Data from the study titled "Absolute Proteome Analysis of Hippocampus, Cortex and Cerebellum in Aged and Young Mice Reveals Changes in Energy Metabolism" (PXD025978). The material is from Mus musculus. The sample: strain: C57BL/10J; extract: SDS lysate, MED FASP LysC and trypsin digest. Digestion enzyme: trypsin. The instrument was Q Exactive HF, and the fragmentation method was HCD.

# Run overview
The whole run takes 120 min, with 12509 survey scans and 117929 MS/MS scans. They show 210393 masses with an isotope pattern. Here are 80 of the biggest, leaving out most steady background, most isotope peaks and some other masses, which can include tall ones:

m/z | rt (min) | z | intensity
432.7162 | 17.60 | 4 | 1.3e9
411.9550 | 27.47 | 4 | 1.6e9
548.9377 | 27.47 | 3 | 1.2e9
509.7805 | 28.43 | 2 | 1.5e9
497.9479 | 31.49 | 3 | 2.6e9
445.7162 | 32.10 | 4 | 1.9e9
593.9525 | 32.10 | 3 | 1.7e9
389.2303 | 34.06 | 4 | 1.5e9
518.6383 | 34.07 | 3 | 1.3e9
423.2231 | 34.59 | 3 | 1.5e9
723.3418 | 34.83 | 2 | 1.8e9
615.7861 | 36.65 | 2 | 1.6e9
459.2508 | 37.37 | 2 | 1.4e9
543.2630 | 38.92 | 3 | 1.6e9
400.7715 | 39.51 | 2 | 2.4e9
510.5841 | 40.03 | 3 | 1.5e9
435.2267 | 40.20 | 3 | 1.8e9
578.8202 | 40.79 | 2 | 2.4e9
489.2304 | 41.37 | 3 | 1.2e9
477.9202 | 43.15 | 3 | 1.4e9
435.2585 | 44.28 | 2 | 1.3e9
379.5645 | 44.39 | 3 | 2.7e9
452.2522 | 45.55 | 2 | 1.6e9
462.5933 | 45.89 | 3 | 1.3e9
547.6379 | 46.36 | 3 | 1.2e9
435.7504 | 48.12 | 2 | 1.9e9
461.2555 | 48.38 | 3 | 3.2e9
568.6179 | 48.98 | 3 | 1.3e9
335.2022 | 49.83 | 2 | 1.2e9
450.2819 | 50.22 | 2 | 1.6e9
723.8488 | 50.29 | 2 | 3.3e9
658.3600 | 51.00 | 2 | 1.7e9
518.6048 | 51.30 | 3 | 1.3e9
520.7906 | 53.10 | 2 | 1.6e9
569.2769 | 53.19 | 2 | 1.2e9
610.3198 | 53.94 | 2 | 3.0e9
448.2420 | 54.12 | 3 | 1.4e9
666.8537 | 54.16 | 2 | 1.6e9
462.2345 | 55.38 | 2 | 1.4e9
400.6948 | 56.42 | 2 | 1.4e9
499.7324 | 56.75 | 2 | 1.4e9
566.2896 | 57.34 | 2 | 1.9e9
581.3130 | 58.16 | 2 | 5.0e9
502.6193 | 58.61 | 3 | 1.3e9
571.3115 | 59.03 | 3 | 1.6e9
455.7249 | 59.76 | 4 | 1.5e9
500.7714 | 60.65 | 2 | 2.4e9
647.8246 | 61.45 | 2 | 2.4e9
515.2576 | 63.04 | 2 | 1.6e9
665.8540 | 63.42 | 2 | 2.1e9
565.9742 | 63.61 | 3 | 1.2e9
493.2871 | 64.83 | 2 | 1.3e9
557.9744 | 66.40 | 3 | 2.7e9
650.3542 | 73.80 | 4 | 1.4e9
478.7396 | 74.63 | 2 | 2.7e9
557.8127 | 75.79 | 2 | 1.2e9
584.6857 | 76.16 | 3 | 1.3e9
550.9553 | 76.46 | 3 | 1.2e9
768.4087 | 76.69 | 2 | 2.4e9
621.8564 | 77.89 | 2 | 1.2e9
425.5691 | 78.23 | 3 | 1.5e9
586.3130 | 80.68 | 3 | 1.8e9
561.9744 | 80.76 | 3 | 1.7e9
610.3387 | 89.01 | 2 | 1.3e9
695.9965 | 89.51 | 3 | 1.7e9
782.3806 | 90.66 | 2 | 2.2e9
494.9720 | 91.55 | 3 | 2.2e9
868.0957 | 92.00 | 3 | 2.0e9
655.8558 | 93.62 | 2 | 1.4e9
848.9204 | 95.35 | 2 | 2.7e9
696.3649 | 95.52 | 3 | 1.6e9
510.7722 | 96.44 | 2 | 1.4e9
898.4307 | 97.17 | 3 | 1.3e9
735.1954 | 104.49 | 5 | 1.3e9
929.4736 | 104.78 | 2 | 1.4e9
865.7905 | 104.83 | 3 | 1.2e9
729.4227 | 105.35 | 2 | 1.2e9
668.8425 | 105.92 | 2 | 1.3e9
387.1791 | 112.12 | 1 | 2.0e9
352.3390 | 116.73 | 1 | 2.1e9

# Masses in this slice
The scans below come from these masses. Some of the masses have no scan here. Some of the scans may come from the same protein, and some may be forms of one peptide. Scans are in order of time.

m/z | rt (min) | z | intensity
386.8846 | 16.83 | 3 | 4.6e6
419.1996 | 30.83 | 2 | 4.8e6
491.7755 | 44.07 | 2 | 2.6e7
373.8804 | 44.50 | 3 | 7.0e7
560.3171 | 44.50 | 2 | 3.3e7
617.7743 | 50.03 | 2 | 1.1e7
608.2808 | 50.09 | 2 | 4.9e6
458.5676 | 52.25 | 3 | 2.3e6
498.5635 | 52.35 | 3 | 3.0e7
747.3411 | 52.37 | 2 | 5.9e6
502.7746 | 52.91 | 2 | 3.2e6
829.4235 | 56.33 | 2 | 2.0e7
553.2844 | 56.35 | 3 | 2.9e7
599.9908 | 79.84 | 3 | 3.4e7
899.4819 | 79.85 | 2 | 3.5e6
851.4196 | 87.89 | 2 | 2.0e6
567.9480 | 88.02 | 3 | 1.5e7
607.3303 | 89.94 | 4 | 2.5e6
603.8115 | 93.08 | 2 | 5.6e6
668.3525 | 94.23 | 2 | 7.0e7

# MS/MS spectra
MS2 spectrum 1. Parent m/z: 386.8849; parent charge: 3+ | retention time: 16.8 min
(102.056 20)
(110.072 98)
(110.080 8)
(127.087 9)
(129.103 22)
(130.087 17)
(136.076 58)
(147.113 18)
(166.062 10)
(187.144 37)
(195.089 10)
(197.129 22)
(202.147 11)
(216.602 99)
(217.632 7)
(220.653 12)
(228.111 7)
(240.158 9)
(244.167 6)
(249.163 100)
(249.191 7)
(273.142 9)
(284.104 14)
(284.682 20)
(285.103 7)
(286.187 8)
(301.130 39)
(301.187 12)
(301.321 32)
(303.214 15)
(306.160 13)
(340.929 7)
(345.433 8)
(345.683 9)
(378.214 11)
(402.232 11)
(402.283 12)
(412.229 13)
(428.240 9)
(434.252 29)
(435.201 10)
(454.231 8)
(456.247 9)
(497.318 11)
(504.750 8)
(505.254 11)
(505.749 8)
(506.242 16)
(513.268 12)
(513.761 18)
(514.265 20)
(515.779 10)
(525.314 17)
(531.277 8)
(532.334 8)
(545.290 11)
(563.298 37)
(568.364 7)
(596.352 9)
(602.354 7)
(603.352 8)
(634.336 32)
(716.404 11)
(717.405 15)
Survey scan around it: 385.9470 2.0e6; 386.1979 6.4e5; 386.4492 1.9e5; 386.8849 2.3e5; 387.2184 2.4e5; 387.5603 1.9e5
Assignments:
147.113 → y1 +K
303.214 → y2 +R
434.252 → y3 +M
217.632 → y3 2+
563.298 → y4 +E
634.336 → y5 +A
412.229 → b4
525.314 → b5 +I
596.352 → b6 +A
129.103 → y1-H2O
130.087 → y1-NH3
286.187 → y2-NH3
545.290 → y4-H2O
127.087 → a2
497.318 → a5
102.056 → E immonium
Peptide: GPRTIAEMRK - 99%
Protein: Auxilin (Dnajc6, Q80TZ3)

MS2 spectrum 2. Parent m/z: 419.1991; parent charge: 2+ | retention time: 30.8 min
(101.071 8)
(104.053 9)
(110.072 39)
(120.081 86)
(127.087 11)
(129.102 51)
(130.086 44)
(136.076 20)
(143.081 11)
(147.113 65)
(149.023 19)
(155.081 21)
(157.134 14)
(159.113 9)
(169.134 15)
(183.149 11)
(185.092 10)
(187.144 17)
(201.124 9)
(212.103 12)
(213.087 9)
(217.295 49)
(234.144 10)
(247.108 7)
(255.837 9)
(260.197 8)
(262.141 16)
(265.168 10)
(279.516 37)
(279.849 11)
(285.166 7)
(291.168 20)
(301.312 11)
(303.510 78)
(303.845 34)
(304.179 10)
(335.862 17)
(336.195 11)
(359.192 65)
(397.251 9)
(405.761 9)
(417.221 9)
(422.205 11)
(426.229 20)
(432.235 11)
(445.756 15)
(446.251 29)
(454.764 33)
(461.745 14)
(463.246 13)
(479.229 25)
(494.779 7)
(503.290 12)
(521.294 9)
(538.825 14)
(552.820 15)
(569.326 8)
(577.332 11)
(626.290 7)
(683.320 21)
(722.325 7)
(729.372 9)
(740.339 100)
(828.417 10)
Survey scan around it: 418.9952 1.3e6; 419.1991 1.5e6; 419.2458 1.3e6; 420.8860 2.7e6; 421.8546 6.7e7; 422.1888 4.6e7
Assignments:
147.113 → y1 +K
234.144 → y2 +S
291.168 → y3 +G
422.205 → y4 +M
479.229 → y5 +G
626.290 → y6 +F
683.320 → y7 +G
740.339 → y8 +G
155.081 → b2 +PG
212.103 → b3 +G
129.102 → y1-H2O
130.086 → y1-NH3
722.325 → y8-H2O
127.087 → a2
104.053 → M immonium
120.081 → F immonium
Peptide: PGGFGMGSK - 99%
Protein: Auxilin (Dnajc6, Q80TZ3)

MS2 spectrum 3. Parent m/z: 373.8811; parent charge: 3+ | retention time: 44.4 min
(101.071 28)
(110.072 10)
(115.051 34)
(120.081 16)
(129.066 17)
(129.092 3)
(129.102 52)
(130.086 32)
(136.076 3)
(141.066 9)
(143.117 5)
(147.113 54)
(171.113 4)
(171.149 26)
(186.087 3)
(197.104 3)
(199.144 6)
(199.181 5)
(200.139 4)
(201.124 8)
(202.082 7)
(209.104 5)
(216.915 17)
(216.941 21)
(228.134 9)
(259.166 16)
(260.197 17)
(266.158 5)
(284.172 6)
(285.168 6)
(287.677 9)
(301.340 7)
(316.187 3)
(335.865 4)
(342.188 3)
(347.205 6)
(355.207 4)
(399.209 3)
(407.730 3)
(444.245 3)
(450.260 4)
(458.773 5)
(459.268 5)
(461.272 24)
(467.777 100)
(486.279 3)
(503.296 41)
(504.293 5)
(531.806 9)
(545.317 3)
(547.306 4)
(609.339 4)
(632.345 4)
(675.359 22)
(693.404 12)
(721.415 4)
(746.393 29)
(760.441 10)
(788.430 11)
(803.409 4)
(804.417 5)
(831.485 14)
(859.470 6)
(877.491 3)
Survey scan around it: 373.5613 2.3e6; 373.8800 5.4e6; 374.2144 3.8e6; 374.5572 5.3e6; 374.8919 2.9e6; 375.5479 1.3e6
Assignments:
147.113 → y1 +K
260.197 → y2 +L
461.272 → y4 +SN
467.777 → y8 2+
503.296 → y9 2+ +A
335.865 → y9 3+
531.806 → y10 2+ +G
115.051 → b2 +GG
186.087 → b3 +A
399.209 → b5 +GR
746.393 → b8 +LFS
129.102 → y1-H2O
130.086 → y1-NH3
444.245 → y4-NH3
458.773 → y8-H2O 2+
459.268 → y8-NH3 2+
101.071 → GA-CO internal
129.066 → GA internal
200.139 → NL-CO internal
202.082 → SN internal
228.134 → NL internal
285.168 → AGR internal
342.188 → GAGR internal
504.293 → RLFS internal
120.081 → F immonium
Peptide: GGAGRLFSNLK - 99%
Protein: Auxilin (Dnajc6, Q80TZ3)

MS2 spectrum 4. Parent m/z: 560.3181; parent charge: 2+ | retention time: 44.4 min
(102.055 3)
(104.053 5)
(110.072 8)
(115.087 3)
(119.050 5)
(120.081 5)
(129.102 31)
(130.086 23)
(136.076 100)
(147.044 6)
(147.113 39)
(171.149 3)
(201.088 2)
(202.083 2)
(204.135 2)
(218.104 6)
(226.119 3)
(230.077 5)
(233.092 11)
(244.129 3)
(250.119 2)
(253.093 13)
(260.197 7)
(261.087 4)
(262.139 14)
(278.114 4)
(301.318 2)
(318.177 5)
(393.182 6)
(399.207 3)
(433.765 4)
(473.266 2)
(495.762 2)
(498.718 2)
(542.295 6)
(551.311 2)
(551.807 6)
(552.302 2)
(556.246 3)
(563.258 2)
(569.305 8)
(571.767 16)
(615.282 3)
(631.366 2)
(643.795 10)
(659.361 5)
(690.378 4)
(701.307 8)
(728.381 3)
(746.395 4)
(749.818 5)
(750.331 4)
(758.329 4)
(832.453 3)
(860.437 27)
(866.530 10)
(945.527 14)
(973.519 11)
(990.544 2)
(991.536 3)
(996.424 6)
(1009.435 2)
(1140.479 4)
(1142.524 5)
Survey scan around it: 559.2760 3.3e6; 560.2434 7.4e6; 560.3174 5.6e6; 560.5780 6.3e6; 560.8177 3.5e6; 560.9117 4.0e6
The same neutral mass as scan 3, in a different charge state and at about the same time. The peaks in common include that scan's b5, b8, y1 and y2.
Assignments:
147.113 → y1 +K
260.197 → y2 +L
399.207 → b5
659.361 → b7 +LF
746.395 → b8 +S
860.437 → b9 +N
973.519 → b10 +L
129.102 → y1-H2O
130.086 → y1-NH3
728.381 → b8-H2O
631.366 → a7
945.527 → a10
551.311 → prec-H2O 2+
551.807 → prec-NH3 2+
120.081 → F immonium
Peptide: GGAGRLFSNLK - 99%
Protein: Auxilin (Dnajc6, Q80TZ3)

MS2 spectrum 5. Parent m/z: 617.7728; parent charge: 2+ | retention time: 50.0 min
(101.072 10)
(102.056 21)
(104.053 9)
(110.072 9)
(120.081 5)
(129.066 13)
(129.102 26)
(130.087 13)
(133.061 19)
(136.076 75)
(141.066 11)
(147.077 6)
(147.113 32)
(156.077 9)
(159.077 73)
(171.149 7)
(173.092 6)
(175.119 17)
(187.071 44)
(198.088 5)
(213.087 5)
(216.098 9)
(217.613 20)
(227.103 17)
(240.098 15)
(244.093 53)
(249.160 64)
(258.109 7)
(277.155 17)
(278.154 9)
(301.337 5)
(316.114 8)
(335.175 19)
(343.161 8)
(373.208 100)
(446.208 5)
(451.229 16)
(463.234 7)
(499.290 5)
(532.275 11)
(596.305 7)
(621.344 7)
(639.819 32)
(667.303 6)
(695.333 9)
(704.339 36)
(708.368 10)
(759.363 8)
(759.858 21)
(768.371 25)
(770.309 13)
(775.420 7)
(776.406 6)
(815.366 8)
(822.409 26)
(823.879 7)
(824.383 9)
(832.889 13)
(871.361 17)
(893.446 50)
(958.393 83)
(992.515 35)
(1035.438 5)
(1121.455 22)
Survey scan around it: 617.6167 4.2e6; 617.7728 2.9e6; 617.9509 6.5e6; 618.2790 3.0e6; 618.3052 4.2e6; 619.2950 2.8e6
Assignments:
175.119 → y1 +R
451.229 → y3 +FE
667.303 → y5 +TD
770.309 → y6 +C
871.361 → y7 +T
958.393 → y8 +S
1121.455 → y9 +Y
277.155 → b2 +IY
249.160 → a2
102.056 → E immonium
120.081 → F immonium
136.076 → Y immonium
Peptide: IYSTCTDFER - 99%
Protein: Auxilin (Dnajc6, Q80TZ3)

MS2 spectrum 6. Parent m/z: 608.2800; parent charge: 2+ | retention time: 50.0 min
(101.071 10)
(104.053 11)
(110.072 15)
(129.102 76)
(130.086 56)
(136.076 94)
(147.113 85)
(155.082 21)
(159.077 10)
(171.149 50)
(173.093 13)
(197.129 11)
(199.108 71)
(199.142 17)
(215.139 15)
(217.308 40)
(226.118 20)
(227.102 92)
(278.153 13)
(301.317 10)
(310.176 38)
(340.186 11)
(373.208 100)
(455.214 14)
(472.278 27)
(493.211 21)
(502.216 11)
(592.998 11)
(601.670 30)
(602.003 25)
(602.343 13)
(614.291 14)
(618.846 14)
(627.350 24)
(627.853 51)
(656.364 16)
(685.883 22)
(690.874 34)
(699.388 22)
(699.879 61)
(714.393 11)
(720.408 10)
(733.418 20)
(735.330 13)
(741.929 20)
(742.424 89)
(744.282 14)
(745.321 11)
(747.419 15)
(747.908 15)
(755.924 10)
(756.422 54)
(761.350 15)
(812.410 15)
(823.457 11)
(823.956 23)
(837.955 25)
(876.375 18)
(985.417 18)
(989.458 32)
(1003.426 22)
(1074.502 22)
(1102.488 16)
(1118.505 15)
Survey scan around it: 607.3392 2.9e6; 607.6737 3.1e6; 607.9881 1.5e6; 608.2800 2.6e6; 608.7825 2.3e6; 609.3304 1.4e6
Assignments:
147.113 → y1 +K
373.208 → y3 +PE
472.278 → y4 +V
761.350 → y7 +ACD
876.375 → y8 +D
989.458 → y9 +L
1118.505 → y10 +E
227.102 → b2 +PE
340.186 → b3 +L
455.214 → b4 +D
744.282 → b7 +ACD
129.102 → y1-H2O
130.086 → y1-NH3
199.108 → a2
Peptide: PELDACDVPEK - 99%
Protein: Auxilin (Dnajc6, Q80TZ3)

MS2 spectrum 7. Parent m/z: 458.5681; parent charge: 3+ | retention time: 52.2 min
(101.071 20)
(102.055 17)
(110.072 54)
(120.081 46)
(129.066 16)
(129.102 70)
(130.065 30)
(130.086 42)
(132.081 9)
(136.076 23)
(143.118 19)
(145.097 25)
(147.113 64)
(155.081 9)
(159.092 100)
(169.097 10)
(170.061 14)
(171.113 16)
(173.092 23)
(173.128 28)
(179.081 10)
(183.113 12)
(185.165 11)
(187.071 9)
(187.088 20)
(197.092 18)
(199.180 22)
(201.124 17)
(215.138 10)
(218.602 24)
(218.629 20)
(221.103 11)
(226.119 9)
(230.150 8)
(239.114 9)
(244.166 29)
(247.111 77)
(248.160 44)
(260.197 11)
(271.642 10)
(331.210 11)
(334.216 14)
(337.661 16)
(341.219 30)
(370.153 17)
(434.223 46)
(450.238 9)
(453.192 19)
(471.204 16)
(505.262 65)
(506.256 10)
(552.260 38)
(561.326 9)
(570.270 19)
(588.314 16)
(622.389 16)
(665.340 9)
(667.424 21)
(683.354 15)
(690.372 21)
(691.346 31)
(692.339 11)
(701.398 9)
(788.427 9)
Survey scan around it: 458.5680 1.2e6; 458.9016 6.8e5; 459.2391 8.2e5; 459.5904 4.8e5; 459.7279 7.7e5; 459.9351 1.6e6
Assignments:
147.113 → y1 +K
248.160 → y2 +T
434.223 → y4 +GE
505.262 → y5 +A
691.346 → y6 +W
370.153 → b3 +TMH
471.204 → b4 +T
570.270 → b5 +V
683.354 → b6 +L
129.102 → y1-H2O
130.086 → y1-NH3
230.150 → y2-H2O
337.661 → y6-NH3 2+
453.192 → b4-H2O
552.260 → b5-H2O
665.340 → b6-H2O
101.071 → AG-CO internal
129.066 → AG internal
173.128 → TV-CO internal
183.113 → TV-H2O internal
187.071 → GE internal
201.124 → TV internal
221.103 → HT-H2O internal
239.114 → HT internal
102.055 → E immonium
110.072 → H immonium
159.092 → W immonium
Peptide: TMHTVLWAGETK - 99%
Protein: Auxilin (Dnajc6, Q80TZ3)

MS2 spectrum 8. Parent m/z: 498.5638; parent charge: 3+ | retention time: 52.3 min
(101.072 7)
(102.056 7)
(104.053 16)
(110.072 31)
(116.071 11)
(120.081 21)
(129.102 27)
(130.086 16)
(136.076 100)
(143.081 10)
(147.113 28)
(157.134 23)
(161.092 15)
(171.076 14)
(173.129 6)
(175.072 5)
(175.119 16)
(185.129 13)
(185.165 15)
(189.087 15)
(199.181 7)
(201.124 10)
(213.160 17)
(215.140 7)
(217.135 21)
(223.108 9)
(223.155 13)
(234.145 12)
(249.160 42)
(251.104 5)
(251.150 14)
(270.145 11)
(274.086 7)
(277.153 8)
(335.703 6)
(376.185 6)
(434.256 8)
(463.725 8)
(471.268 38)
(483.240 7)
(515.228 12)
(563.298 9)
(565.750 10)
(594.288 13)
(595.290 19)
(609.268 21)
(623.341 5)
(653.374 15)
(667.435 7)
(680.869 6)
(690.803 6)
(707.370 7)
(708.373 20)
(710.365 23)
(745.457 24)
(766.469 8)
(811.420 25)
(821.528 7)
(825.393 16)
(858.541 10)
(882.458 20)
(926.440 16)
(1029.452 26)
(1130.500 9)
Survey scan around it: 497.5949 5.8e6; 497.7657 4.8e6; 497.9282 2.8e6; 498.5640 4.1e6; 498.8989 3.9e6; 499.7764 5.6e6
Compared with scan 5, this peptide measures about 259.14 Da heavier. Recurring here: that scan's b2. Shifted by that mass: that scan's y1 to 434.256 (y3 here), y3 to 710.365 (y5 here), y5 to 926.440 (y7 here), y6 to 1029.452 (y8 here), y7 to 1130.500 (y9 here).
Assignments:
147.113 → y1 +K
434.256 → y3 +RM
563.298 → y4 +E
710.365 → y5 +F
825.393 → y6 +D
926.440 → y7 +T
463.725 → y7 2+
1029.452 → y8 +C
515.228 → y8 2+
1130.500 → y9 +T
565.750 → y9 2+
609.268 → y10 2+ +S
690.803 → y11 2+ +Y
277.153 → b2 +IY
129.102 → y1-H2O
130.086 → y1-NH3
249.160 → a2
102.056 → E immonium
104.053 → M immonium
120.081 → F immonium
136.076 → Y immonium
Peptide: IYSTCTDFERMK - 99%
Protein: Auxilin (Dnajc6, Q80TZ3)

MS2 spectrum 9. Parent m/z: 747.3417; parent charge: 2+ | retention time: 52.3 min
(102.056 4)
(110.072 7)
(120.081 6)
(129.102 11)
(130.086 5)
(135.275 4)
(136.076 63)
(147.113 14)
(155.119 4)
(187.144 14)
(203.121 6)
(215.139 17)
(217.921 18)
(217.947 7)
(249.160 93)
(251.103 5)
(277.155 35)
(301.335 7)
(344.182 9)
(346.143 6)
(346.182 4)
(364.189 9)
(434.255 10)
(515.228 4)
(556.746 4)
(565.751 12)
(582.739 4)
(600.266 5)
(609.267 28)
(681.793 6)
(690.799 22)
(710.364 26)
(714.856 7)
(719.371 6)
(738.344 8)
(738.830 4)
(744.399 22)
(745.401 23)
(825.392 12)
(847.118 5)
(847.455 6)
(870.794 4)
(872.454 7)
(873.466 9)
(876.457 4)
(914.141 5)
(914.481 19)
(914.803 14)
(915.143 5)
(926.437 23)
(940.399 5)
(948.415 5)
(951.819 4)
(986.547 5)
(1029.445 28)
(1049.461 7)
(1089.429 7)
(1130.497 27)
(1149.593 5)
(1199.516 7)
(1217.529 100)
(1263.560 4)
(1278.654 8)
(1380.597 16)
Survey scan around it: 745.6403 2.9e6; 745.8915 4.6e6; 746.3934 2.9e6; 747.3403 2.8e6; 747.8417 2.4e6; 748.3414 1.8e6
Same neutral mass as scan 8, in a different charge state and at about the same time. The peaks in common include scan 8's y6, y7, y8, y8 2+, y9, y9 2+, y10 2+ and y11 2+.
Assignments:
147.113 → y1 +K
434.255 → y3 +RM
710.364 → y5 +FE
825.392 → y6 +D
926.437 → y7 +T
1029.445 → y8 +C
515.228 → y8 2+
1130.497 → y9 +T
565.751 → y9 2+
1217.529 → y10 +S
609.267 → y10 2+
1380.597 → y11 +Y
690.799 → y11 2+
277.155 → b2 +IY
364.189 → b3 +S
129.102 → y1-H2O
130.086 → y1-NH3
556.746 → y9-H2O 2+
681.793 → y11-H2O 2+
249.160 → a2
738.830 → prec-NH3 2+
251.103 → YS internal
102.056 → E immonium
120.081 → F immonium
136.076 → Y immonium
Peptide: IYSTCTDFERMK - 99%
Protein: Auxilin (Dnajc6, Q80TZ3)
Probably co-isolated: VMDVTGDEEEEIK, charge 2, m/z 747.34; its peaks: b3 346.143, y8 948.415, y9 1049.461, y11 1263.560

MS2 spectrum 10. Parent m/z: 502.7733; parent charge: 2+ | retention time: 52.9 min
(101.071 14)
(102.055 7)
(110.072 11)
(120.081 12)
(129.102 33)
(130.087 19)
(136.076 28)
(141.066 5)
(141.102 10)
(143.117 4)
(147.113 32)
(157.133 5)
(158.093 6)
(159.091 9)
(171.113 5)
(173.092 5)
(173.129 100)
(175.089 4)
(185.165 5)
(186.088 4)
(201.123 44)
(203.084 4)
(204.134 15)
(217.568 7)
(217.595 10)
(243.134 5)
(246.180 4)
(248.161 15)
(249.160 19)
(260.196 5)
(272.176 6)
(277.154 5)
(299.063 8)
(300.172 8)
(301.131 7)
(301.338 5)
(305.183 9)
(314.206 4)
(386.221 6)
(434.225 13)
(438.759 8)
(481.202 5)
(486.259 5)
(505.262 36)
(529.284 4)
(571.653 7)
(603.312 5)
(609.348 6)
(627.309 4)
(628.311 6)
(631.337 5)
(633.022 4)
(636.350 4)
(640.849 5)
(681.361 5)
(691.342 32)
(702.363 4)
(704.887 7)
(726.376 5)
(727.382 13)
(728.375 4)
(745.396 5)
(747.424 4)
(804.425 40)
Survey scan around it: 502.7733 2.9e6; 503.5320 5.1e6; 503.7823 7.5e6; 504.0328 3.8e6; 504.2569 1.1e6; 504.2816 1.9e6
Relative to scan 7, this peptide measures about 369.15 Da lighter. Recurring here: that scan's y1, y2, y4, y5 and y6. Shifted by that mass: that scan's b5 to 201.123 (b2 here), b6 to 314.206 (b3 here).
Assignments:
147.113 → y1 +K
248.161 → y2 +T
434.225 → y4 +GE
505.262 → y5 +A
691.342 → y6 +W
804.425 → y7 +L
201.123 → b2 +TV
314.206 → b3 +L
129.102 → y1-H2O
130.087 → y1-NH3
173.129 → a2
272.176 → LW-CO internal
300.172 → LW internal
102.055 → E immonium
159.091 → W immonium
Peptide: TVLWAGETK - 99%
Protein: Auxilin (Dnajc6, Q80TZ3)

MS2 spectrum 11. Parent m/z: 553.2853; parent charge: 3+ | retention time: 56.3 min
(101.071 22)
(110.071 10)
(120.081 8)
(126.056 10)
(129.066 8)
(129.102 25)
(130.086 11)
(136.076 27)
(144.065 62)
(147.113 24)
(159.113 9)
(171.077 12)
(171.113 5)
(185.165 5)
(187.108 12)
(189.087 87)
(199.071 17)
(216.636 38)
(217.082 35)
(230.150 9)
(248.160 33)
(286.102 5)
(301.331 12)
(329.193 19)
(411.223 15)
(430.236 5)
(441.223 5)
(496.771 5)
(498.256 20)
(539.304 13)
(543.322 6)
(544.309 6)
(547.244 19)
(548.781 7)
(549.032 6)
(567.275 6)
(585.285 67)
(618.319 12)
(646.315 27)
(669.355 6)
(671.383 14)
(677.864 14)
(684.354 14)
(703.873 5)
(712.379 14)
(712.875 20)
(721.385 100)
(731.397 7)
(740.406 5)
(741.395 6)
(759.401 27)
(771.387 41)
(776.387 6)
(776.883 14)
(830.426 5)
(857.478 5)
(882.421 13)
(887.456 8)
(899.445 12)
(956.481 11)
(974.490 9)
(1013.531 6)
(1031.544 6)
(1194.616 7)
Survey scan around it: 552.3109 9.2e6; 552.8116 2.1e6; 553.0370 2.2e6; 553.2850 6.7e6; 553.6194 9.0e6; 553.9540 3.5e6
Assignments:
147.113 → y1 +K
248.160 → y2 +T
411.223 → y3 +Y
498.256 → y4 +S
585.285 → y5 +S
684.354 → y6 +V
771.387 → y7 +S
899.445 → y8 +Q
677.864 → y12 2+
721.385 → y13 2+ +S
217.082 → b2 +DT
547.244 → b5 +SSR
646.315 → b6 +V
759.401 → b7 +I
887.456 → b8 +Q
974.490 → b9 +S
129.102 → y1-H2O
130.086 → y1-NH3
230.150 → y2-H2O
567.275 → y5-H2O
882.421 → y8-NH3
441.223 → y8-H2O 2+
669.355 → y12-NH3 2+
712.379 → y13-H2O 2+
712.875 → y13-NH3 2+
199.071 → b2-H2O
286.102 → b3-H2O
741.395 → b7-H2O
956.481 → b9-H2O
189.087 → a2
618.319 → a6
159.113 → SV-CO internal
187.108 → SV internal
101.071 → Q immonium
136.076 → Y immonium
Peptide: DTSSRVIQSVSSYTK - 99%
Protein: Auxilin (Dnajc6, Q80TZ3)

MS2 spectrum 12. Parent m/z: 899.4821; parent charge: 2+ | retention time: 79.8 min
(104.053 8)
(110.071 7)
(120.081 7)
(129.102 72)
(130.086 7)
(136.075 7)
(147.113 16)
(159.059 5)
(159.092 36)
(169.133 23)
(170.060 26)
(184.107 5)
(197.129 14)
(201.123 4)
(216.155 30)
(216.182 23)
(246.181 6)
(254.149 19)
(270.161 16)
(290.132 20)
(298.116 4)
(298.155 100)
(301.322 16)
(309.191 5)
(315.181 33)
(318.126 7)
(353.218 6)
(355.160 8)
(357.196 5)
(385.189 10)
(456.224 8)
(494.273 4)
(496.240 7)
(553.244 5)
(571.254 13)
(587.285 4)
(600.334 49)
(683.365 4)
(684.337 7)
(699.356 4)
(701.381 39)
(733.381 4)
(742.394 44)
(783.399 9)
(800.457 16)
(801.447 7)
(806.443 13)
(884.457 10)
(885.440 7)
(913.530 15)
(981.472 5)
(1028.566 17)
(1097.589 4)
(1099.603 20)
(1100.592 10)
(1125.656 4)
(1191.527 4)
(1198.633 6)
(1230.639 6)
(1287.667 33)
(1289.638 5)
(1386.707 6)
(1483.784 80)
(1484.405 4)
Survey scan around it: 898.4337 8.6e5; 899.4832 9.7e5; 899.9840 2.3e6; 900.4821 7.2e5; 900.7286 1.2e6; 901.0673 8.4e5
Assignments:
147.113 → y1 +K
246.181 → y2 +V
600.334 → y5 +PEQ
701.381 → y6 +T
800.457 → y7 +V
913.530 → y8 +L
1028.566 → y9 +D
1099.603 → y10 +A
1230.639 → y11 +M
1287.667 → y12 +G
1386.707 → y13 +V
1483.784 → y14 +P
742.394 → y14 2+
806.443 → y15 2+ +K
315.181 → b2 +WK
699.356 → b6
885.440 → b8 +AD
1097.589 → b10 +LV
1198.633 → b11 +T
129.102 → y1-H2O
130.086 → y1-NH3
683.365 → y6-H2O
733.381 → y14-H2O 2+
298.155 → b2-NH3
494.273 → b4-NH3
981.472 → b9-NH3
169.133 → PV-CO internal
197.129 → PV internal
201.123 → VT internal
254.149 → PVG internal
355.160 → PEQ internal
385.189 → PVGM internal
571.254 → PVGMAD internal
104.053 → M immonium
159.092 → W immonium
Peptide: WKPVGMADLVTPEQVK - 99%
Protein: Auxilin (Dnajc6, Q80TZ3)

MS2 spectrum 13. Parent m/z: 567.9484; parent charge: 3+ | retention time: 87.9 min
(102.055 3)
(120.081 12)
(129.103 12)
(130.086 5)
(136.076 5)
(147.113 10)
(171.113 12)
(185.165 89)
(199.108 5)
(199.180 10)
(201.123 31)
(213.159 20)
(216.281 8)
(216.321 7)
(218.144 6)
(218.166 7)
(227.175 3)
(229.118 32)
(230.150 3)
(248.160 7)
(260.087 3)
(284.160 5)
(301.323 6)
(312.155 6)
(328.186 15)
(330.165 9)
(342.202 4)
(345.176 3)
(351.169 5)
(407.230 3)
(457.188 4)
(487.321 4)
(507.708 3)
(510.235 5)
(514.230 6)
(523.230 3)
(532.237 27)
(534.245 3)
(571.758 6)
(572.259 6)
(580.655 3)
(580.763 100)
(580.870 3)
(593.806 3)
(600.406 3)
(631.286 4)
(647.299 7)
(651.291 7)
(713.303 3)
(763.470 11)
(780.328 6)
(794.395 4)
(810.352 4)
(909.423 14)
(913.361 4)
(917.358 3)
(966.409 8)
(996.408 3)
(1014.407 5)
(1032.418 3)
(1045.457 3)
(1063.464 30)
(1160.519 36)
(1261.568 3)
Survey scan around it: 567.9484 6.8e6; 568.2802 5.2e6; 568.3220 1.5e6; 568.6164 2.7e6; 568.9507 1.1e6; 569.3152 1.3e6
Assignments:
147.113 → y1 +K
248.160 → y2 +T
351.169 → y3 +C
514.230 → y4 +Y
651.291 → y5 +H
780.328 → y6 +E
966.409 → y7 +W
1063.464 → y8 +P
532.237 → y8 2+
1160.519 → y9 +P
580.763 → y9 2+
1261.568 → y10 +T
631.286 → y10 2+
213.159 → b2 +VI
328.186 → b3 +D
129.103 → y1-H2O
130.086 → y1-NH3
230.150 → y2-H2O
1045.457 → y8-H2O
523.230 → y8-H2O 2+
571.758 → y9-H2O 2+
185.165 → a2
171.113 → TP-CO internal
199.108 → TP internal
201.123 → ID-CO internal
229.118 → ID internal
312.155 → DLT-H2O internal
330.165 → DLT internal
342.202 → IDL internal
510.235 → PPWE internal
713.303 → PWEHY internal
810.352 → PPWEHY internal
102.055 → E immonium
136.076 → Y immonium
572.259 → y9-H2O 2+ M+1
Peptide: VIDLTPPWEHYCTK - 99%
Protein: Auxilin (Dnajc6, Q80TZ3)

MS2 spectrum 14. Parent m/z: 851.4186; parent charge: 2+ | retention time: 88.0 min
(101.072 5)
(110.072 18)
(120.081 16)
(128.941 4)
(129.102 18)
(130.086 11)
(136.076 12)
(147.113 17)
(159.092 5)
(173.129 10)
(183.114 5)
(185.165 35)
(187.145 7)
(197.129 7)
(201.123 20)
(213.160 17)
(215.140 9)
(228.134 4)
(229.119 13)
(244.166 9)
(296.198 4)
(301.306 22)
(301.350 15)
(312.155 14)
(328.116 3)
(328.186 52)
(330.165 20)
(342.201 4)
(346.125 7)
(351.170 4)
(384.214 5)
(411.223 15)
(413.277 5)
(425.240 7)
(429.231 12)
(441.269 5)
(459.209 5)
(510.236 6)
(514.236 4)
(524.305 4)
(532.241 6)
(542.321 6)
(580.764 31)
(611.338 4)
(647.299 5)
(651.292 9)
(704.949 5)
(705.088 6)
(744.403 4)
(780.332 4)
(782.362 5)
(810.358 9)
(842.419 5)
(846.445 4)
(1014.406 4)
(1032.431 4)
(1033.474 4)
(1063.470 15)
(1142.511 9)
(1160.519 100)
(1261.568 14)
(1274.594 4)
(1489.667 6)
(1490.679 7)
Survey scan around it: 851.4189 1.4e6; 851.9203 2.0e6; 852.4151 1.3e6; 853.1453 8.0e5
Same neutral mass as scan 13, at another charge and at about the same time. Recurring here: scan 13's y4, y5, y6, y8, y8 2+, y9, y9 2+ and y10.
Assignments:
147.113 → y1 +K
351.170 → y3 +CT
514.236 → y4 +Y
651.292 → y5 +H
780.332 → y6 +E
1063.470 → y8 +PW
532.241 → y8 2+
1160.519 → y9 +P
580.764 → y9 2+
1261.568 → y10 +T
1489.667 → y12 +DL
213.160 → b2 +VI
328.186 → b3 +D
441.269 → b4 +L
542.321 → b5 +T
129.102 → y1-H2O
130.086 → y1-NH3
1142.511 → y9-H2O
524.305 → b5-H2O
185.165 → a2
413.277 → a4
842.419 → prec-H2O 2+
187.145 → LT-CO internal
197.129 → LT-H2O internal
201.123 → ID-CO internal
215.140 → LT internal
229.119 → ID internal
312.155 → DLT-H2O internal
330.165 → DLT internal
342.201 → IDL internal
510.236 → PPWE internal
647.299 → PPWEH internal
810.358 → PPWEHY internal
110.072 → H immonium
136.076 → Y immonium
159.092 → W immonium
1490.679 → y12 M+1
Peptide: VIDLTPPWEHYCTK - 99%
Protein: Auxilin (Dnajc6, Q80TZ3)

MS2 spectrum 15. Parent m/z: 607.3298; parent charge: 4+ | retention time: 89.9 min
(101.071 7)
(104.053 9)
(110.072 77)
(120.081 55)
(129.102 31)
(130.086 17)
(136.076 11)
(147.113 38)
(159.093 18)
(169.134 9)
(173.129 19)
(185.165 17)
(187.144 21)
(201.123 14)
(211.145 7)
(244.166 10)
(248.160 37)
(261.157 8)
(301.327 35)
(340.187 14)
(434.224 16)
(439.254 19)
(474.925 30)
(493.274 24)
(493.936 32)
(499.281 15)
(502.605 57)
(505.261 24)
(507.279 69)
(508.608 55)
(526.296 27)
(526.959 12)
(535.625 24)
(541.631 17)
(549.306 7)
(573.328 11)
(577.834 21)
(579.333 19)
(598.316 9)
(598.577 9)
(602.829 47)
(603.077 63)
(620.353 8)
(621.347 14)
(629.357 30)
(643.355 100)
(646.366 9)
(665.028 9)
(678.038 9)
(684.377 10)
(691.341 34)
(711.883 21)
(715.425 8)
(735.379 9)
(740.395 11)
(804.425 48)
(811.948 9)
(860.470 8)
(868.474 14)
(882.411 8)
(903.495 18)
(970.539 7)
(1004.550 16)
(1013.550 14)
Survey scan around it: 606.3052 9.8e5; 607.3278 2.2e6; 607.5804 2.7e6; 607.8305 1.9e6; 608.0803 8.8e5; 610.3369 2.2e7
Relative to scan 7, the neutral mass is about 1052.61 Da heavier. The peaks in common include scan 7's y1, y2, y4, y5 and y6.
Assignments:
147.113 → y1 +K
248.160 → y2 +T
434.224 → y4 +GE
505.261 → y5 +A
691.341 → y6 +W
804.425 → y7 +L
903.495 → y8 +V
577.834 → b10 2+
643.355 → b11 2+ +M
711.883 → b12 2+ +H
474.925 → b12 3+
508.608 → b13 3+ +T
811.948 → b14 2+ +V
541.631 → b14 3+
665.028 → b17 3+ +LWA
129.102 → y1-H2O
130.086 → y1-NH3
602.829 → prec-H2O 4+
603.077 → prec-NH3 4+
173.129 → LS-CO internal
201.123 → LS internal
104.053 → M immonium
110.072 → H immonium
159.093 → W immonium
Peptide: ERNIRALLSTMHTVLWAGETK - 99%
Protein: Auxilin (Dnajc6, Q80TZ3)

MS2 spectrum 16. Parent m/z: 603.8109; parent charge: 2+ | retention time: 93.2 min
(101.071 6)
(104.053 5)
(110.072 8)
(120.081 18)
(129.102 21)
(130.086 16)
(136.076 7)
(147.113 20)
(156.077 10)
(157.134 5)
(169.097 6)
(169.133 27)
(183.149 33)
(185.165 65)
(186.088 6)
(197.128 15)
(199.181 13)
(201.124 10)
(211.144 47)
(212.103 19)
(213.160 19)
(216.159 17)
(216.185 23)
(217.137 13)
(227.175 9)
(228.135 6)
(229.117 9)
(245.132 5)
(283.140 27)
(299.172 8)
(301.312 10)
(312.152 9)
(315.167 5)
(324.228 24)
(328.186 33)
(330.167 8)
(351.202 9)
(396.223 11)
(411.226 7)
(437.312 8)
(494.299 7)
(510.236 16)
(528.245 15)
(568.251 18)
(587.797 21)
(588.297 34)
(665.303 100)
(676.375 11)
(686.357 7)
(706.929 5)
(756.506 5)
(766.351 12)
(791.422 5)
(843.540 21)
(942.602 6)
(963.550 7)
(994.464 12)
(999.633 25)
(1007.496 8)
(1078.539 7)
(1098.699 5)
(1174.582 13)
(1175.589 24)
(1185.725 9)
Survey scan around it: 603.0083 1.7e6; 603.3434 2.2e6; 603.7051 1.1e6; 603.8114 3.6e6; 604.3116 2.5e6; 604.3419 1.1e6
Against scan 14, the neutral mass is about 495.22 Da lighter. The peaks in common include scan 14's b2 and b3. Moved by the same mass: scan 14's y5 to 156.077 (y1 here), y8 to 568.251 (y4 here), y9 to 665.303 (y5 here), y10 to 766.351 (y6 here), y12 to 994.464 (y8 here).
Assignments:
156.077 → y1 +H
568.251 → y4 +PWE
665.303 → y5 +P
766.351 → y6 +T
994.464 → y8 +DL
213.160 → b2 +VI
328.186 → b3 +D
185.165 → a2
312.152 → DLT-H2O internal
330.167 → DLT internal
510.236 → PPWE internal
110.072 → H immonium
Peptide: VIDLTPPWEH - 99%
Protein: Auxilin (Dnajc6, Q80TZ3)

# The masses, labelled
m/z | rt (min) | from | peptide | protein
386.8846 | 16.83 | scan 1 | GPRTIAEMRK | Dnajc6
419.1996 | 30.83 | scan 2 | PGGFGMGSK | Dnajc6
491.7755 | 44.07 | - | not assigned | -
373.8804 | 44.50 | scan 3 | GGAGRLFSNLK | Dnajc6
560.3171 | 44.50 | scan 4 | GGAGRLFSNLK | Dnajc6
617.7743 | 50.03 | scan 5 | IYSTCTDFER | Dnajc6
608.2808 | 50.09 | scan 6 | PELDACDVPEK | Dnajc6
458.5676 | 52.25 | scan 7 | TMHTVLWAGETK | Dnajc6
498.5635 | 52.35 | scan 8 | IYSTCTDFERMK | Dnajc6
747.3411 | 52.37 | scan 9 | IYSTCTDFERMK | Dnajc6
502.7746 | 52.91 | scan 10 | TVLWAGETK | Dnajc6
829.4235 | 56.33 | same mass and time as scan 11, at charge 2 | DTSSRVIQSVSSYTK | Dnajc6
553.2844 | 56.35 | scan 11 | DTSSRVIQSVSSYTK | Dnajc6
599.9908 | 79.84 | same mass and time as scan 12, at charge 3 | WKPVGMADLVTPEQVK | Dnajc6
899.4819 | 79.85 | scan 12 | WKPVGMADLVTPEQVK | Dnajc6
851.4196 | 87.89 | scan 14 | VIDLTPPWEHYCTK | Dnajc6
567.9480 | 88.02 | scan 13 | VIDLTPPWEHYCTK | Dnajc6
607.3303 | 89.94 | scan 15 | ERNIRALLSTMHTVLWAGETK | Dnajc6
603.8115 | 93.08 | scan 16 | VIDLTPPWEH | Dnajc6
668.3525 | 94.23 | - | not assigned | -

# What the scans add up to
- Scans 1, 2, 3, 4, 5, 6, 7, 8, 9, 10, 11, 12, 13, 14, 15 and 16: 13 peptides of Auxilin (Dnajc6, Q80TZ3). These scans cover residues 53-63, 72-86, 289-300, 367-377, 396-409, 670-678, 824-833 and 855-891 of its 938 residues.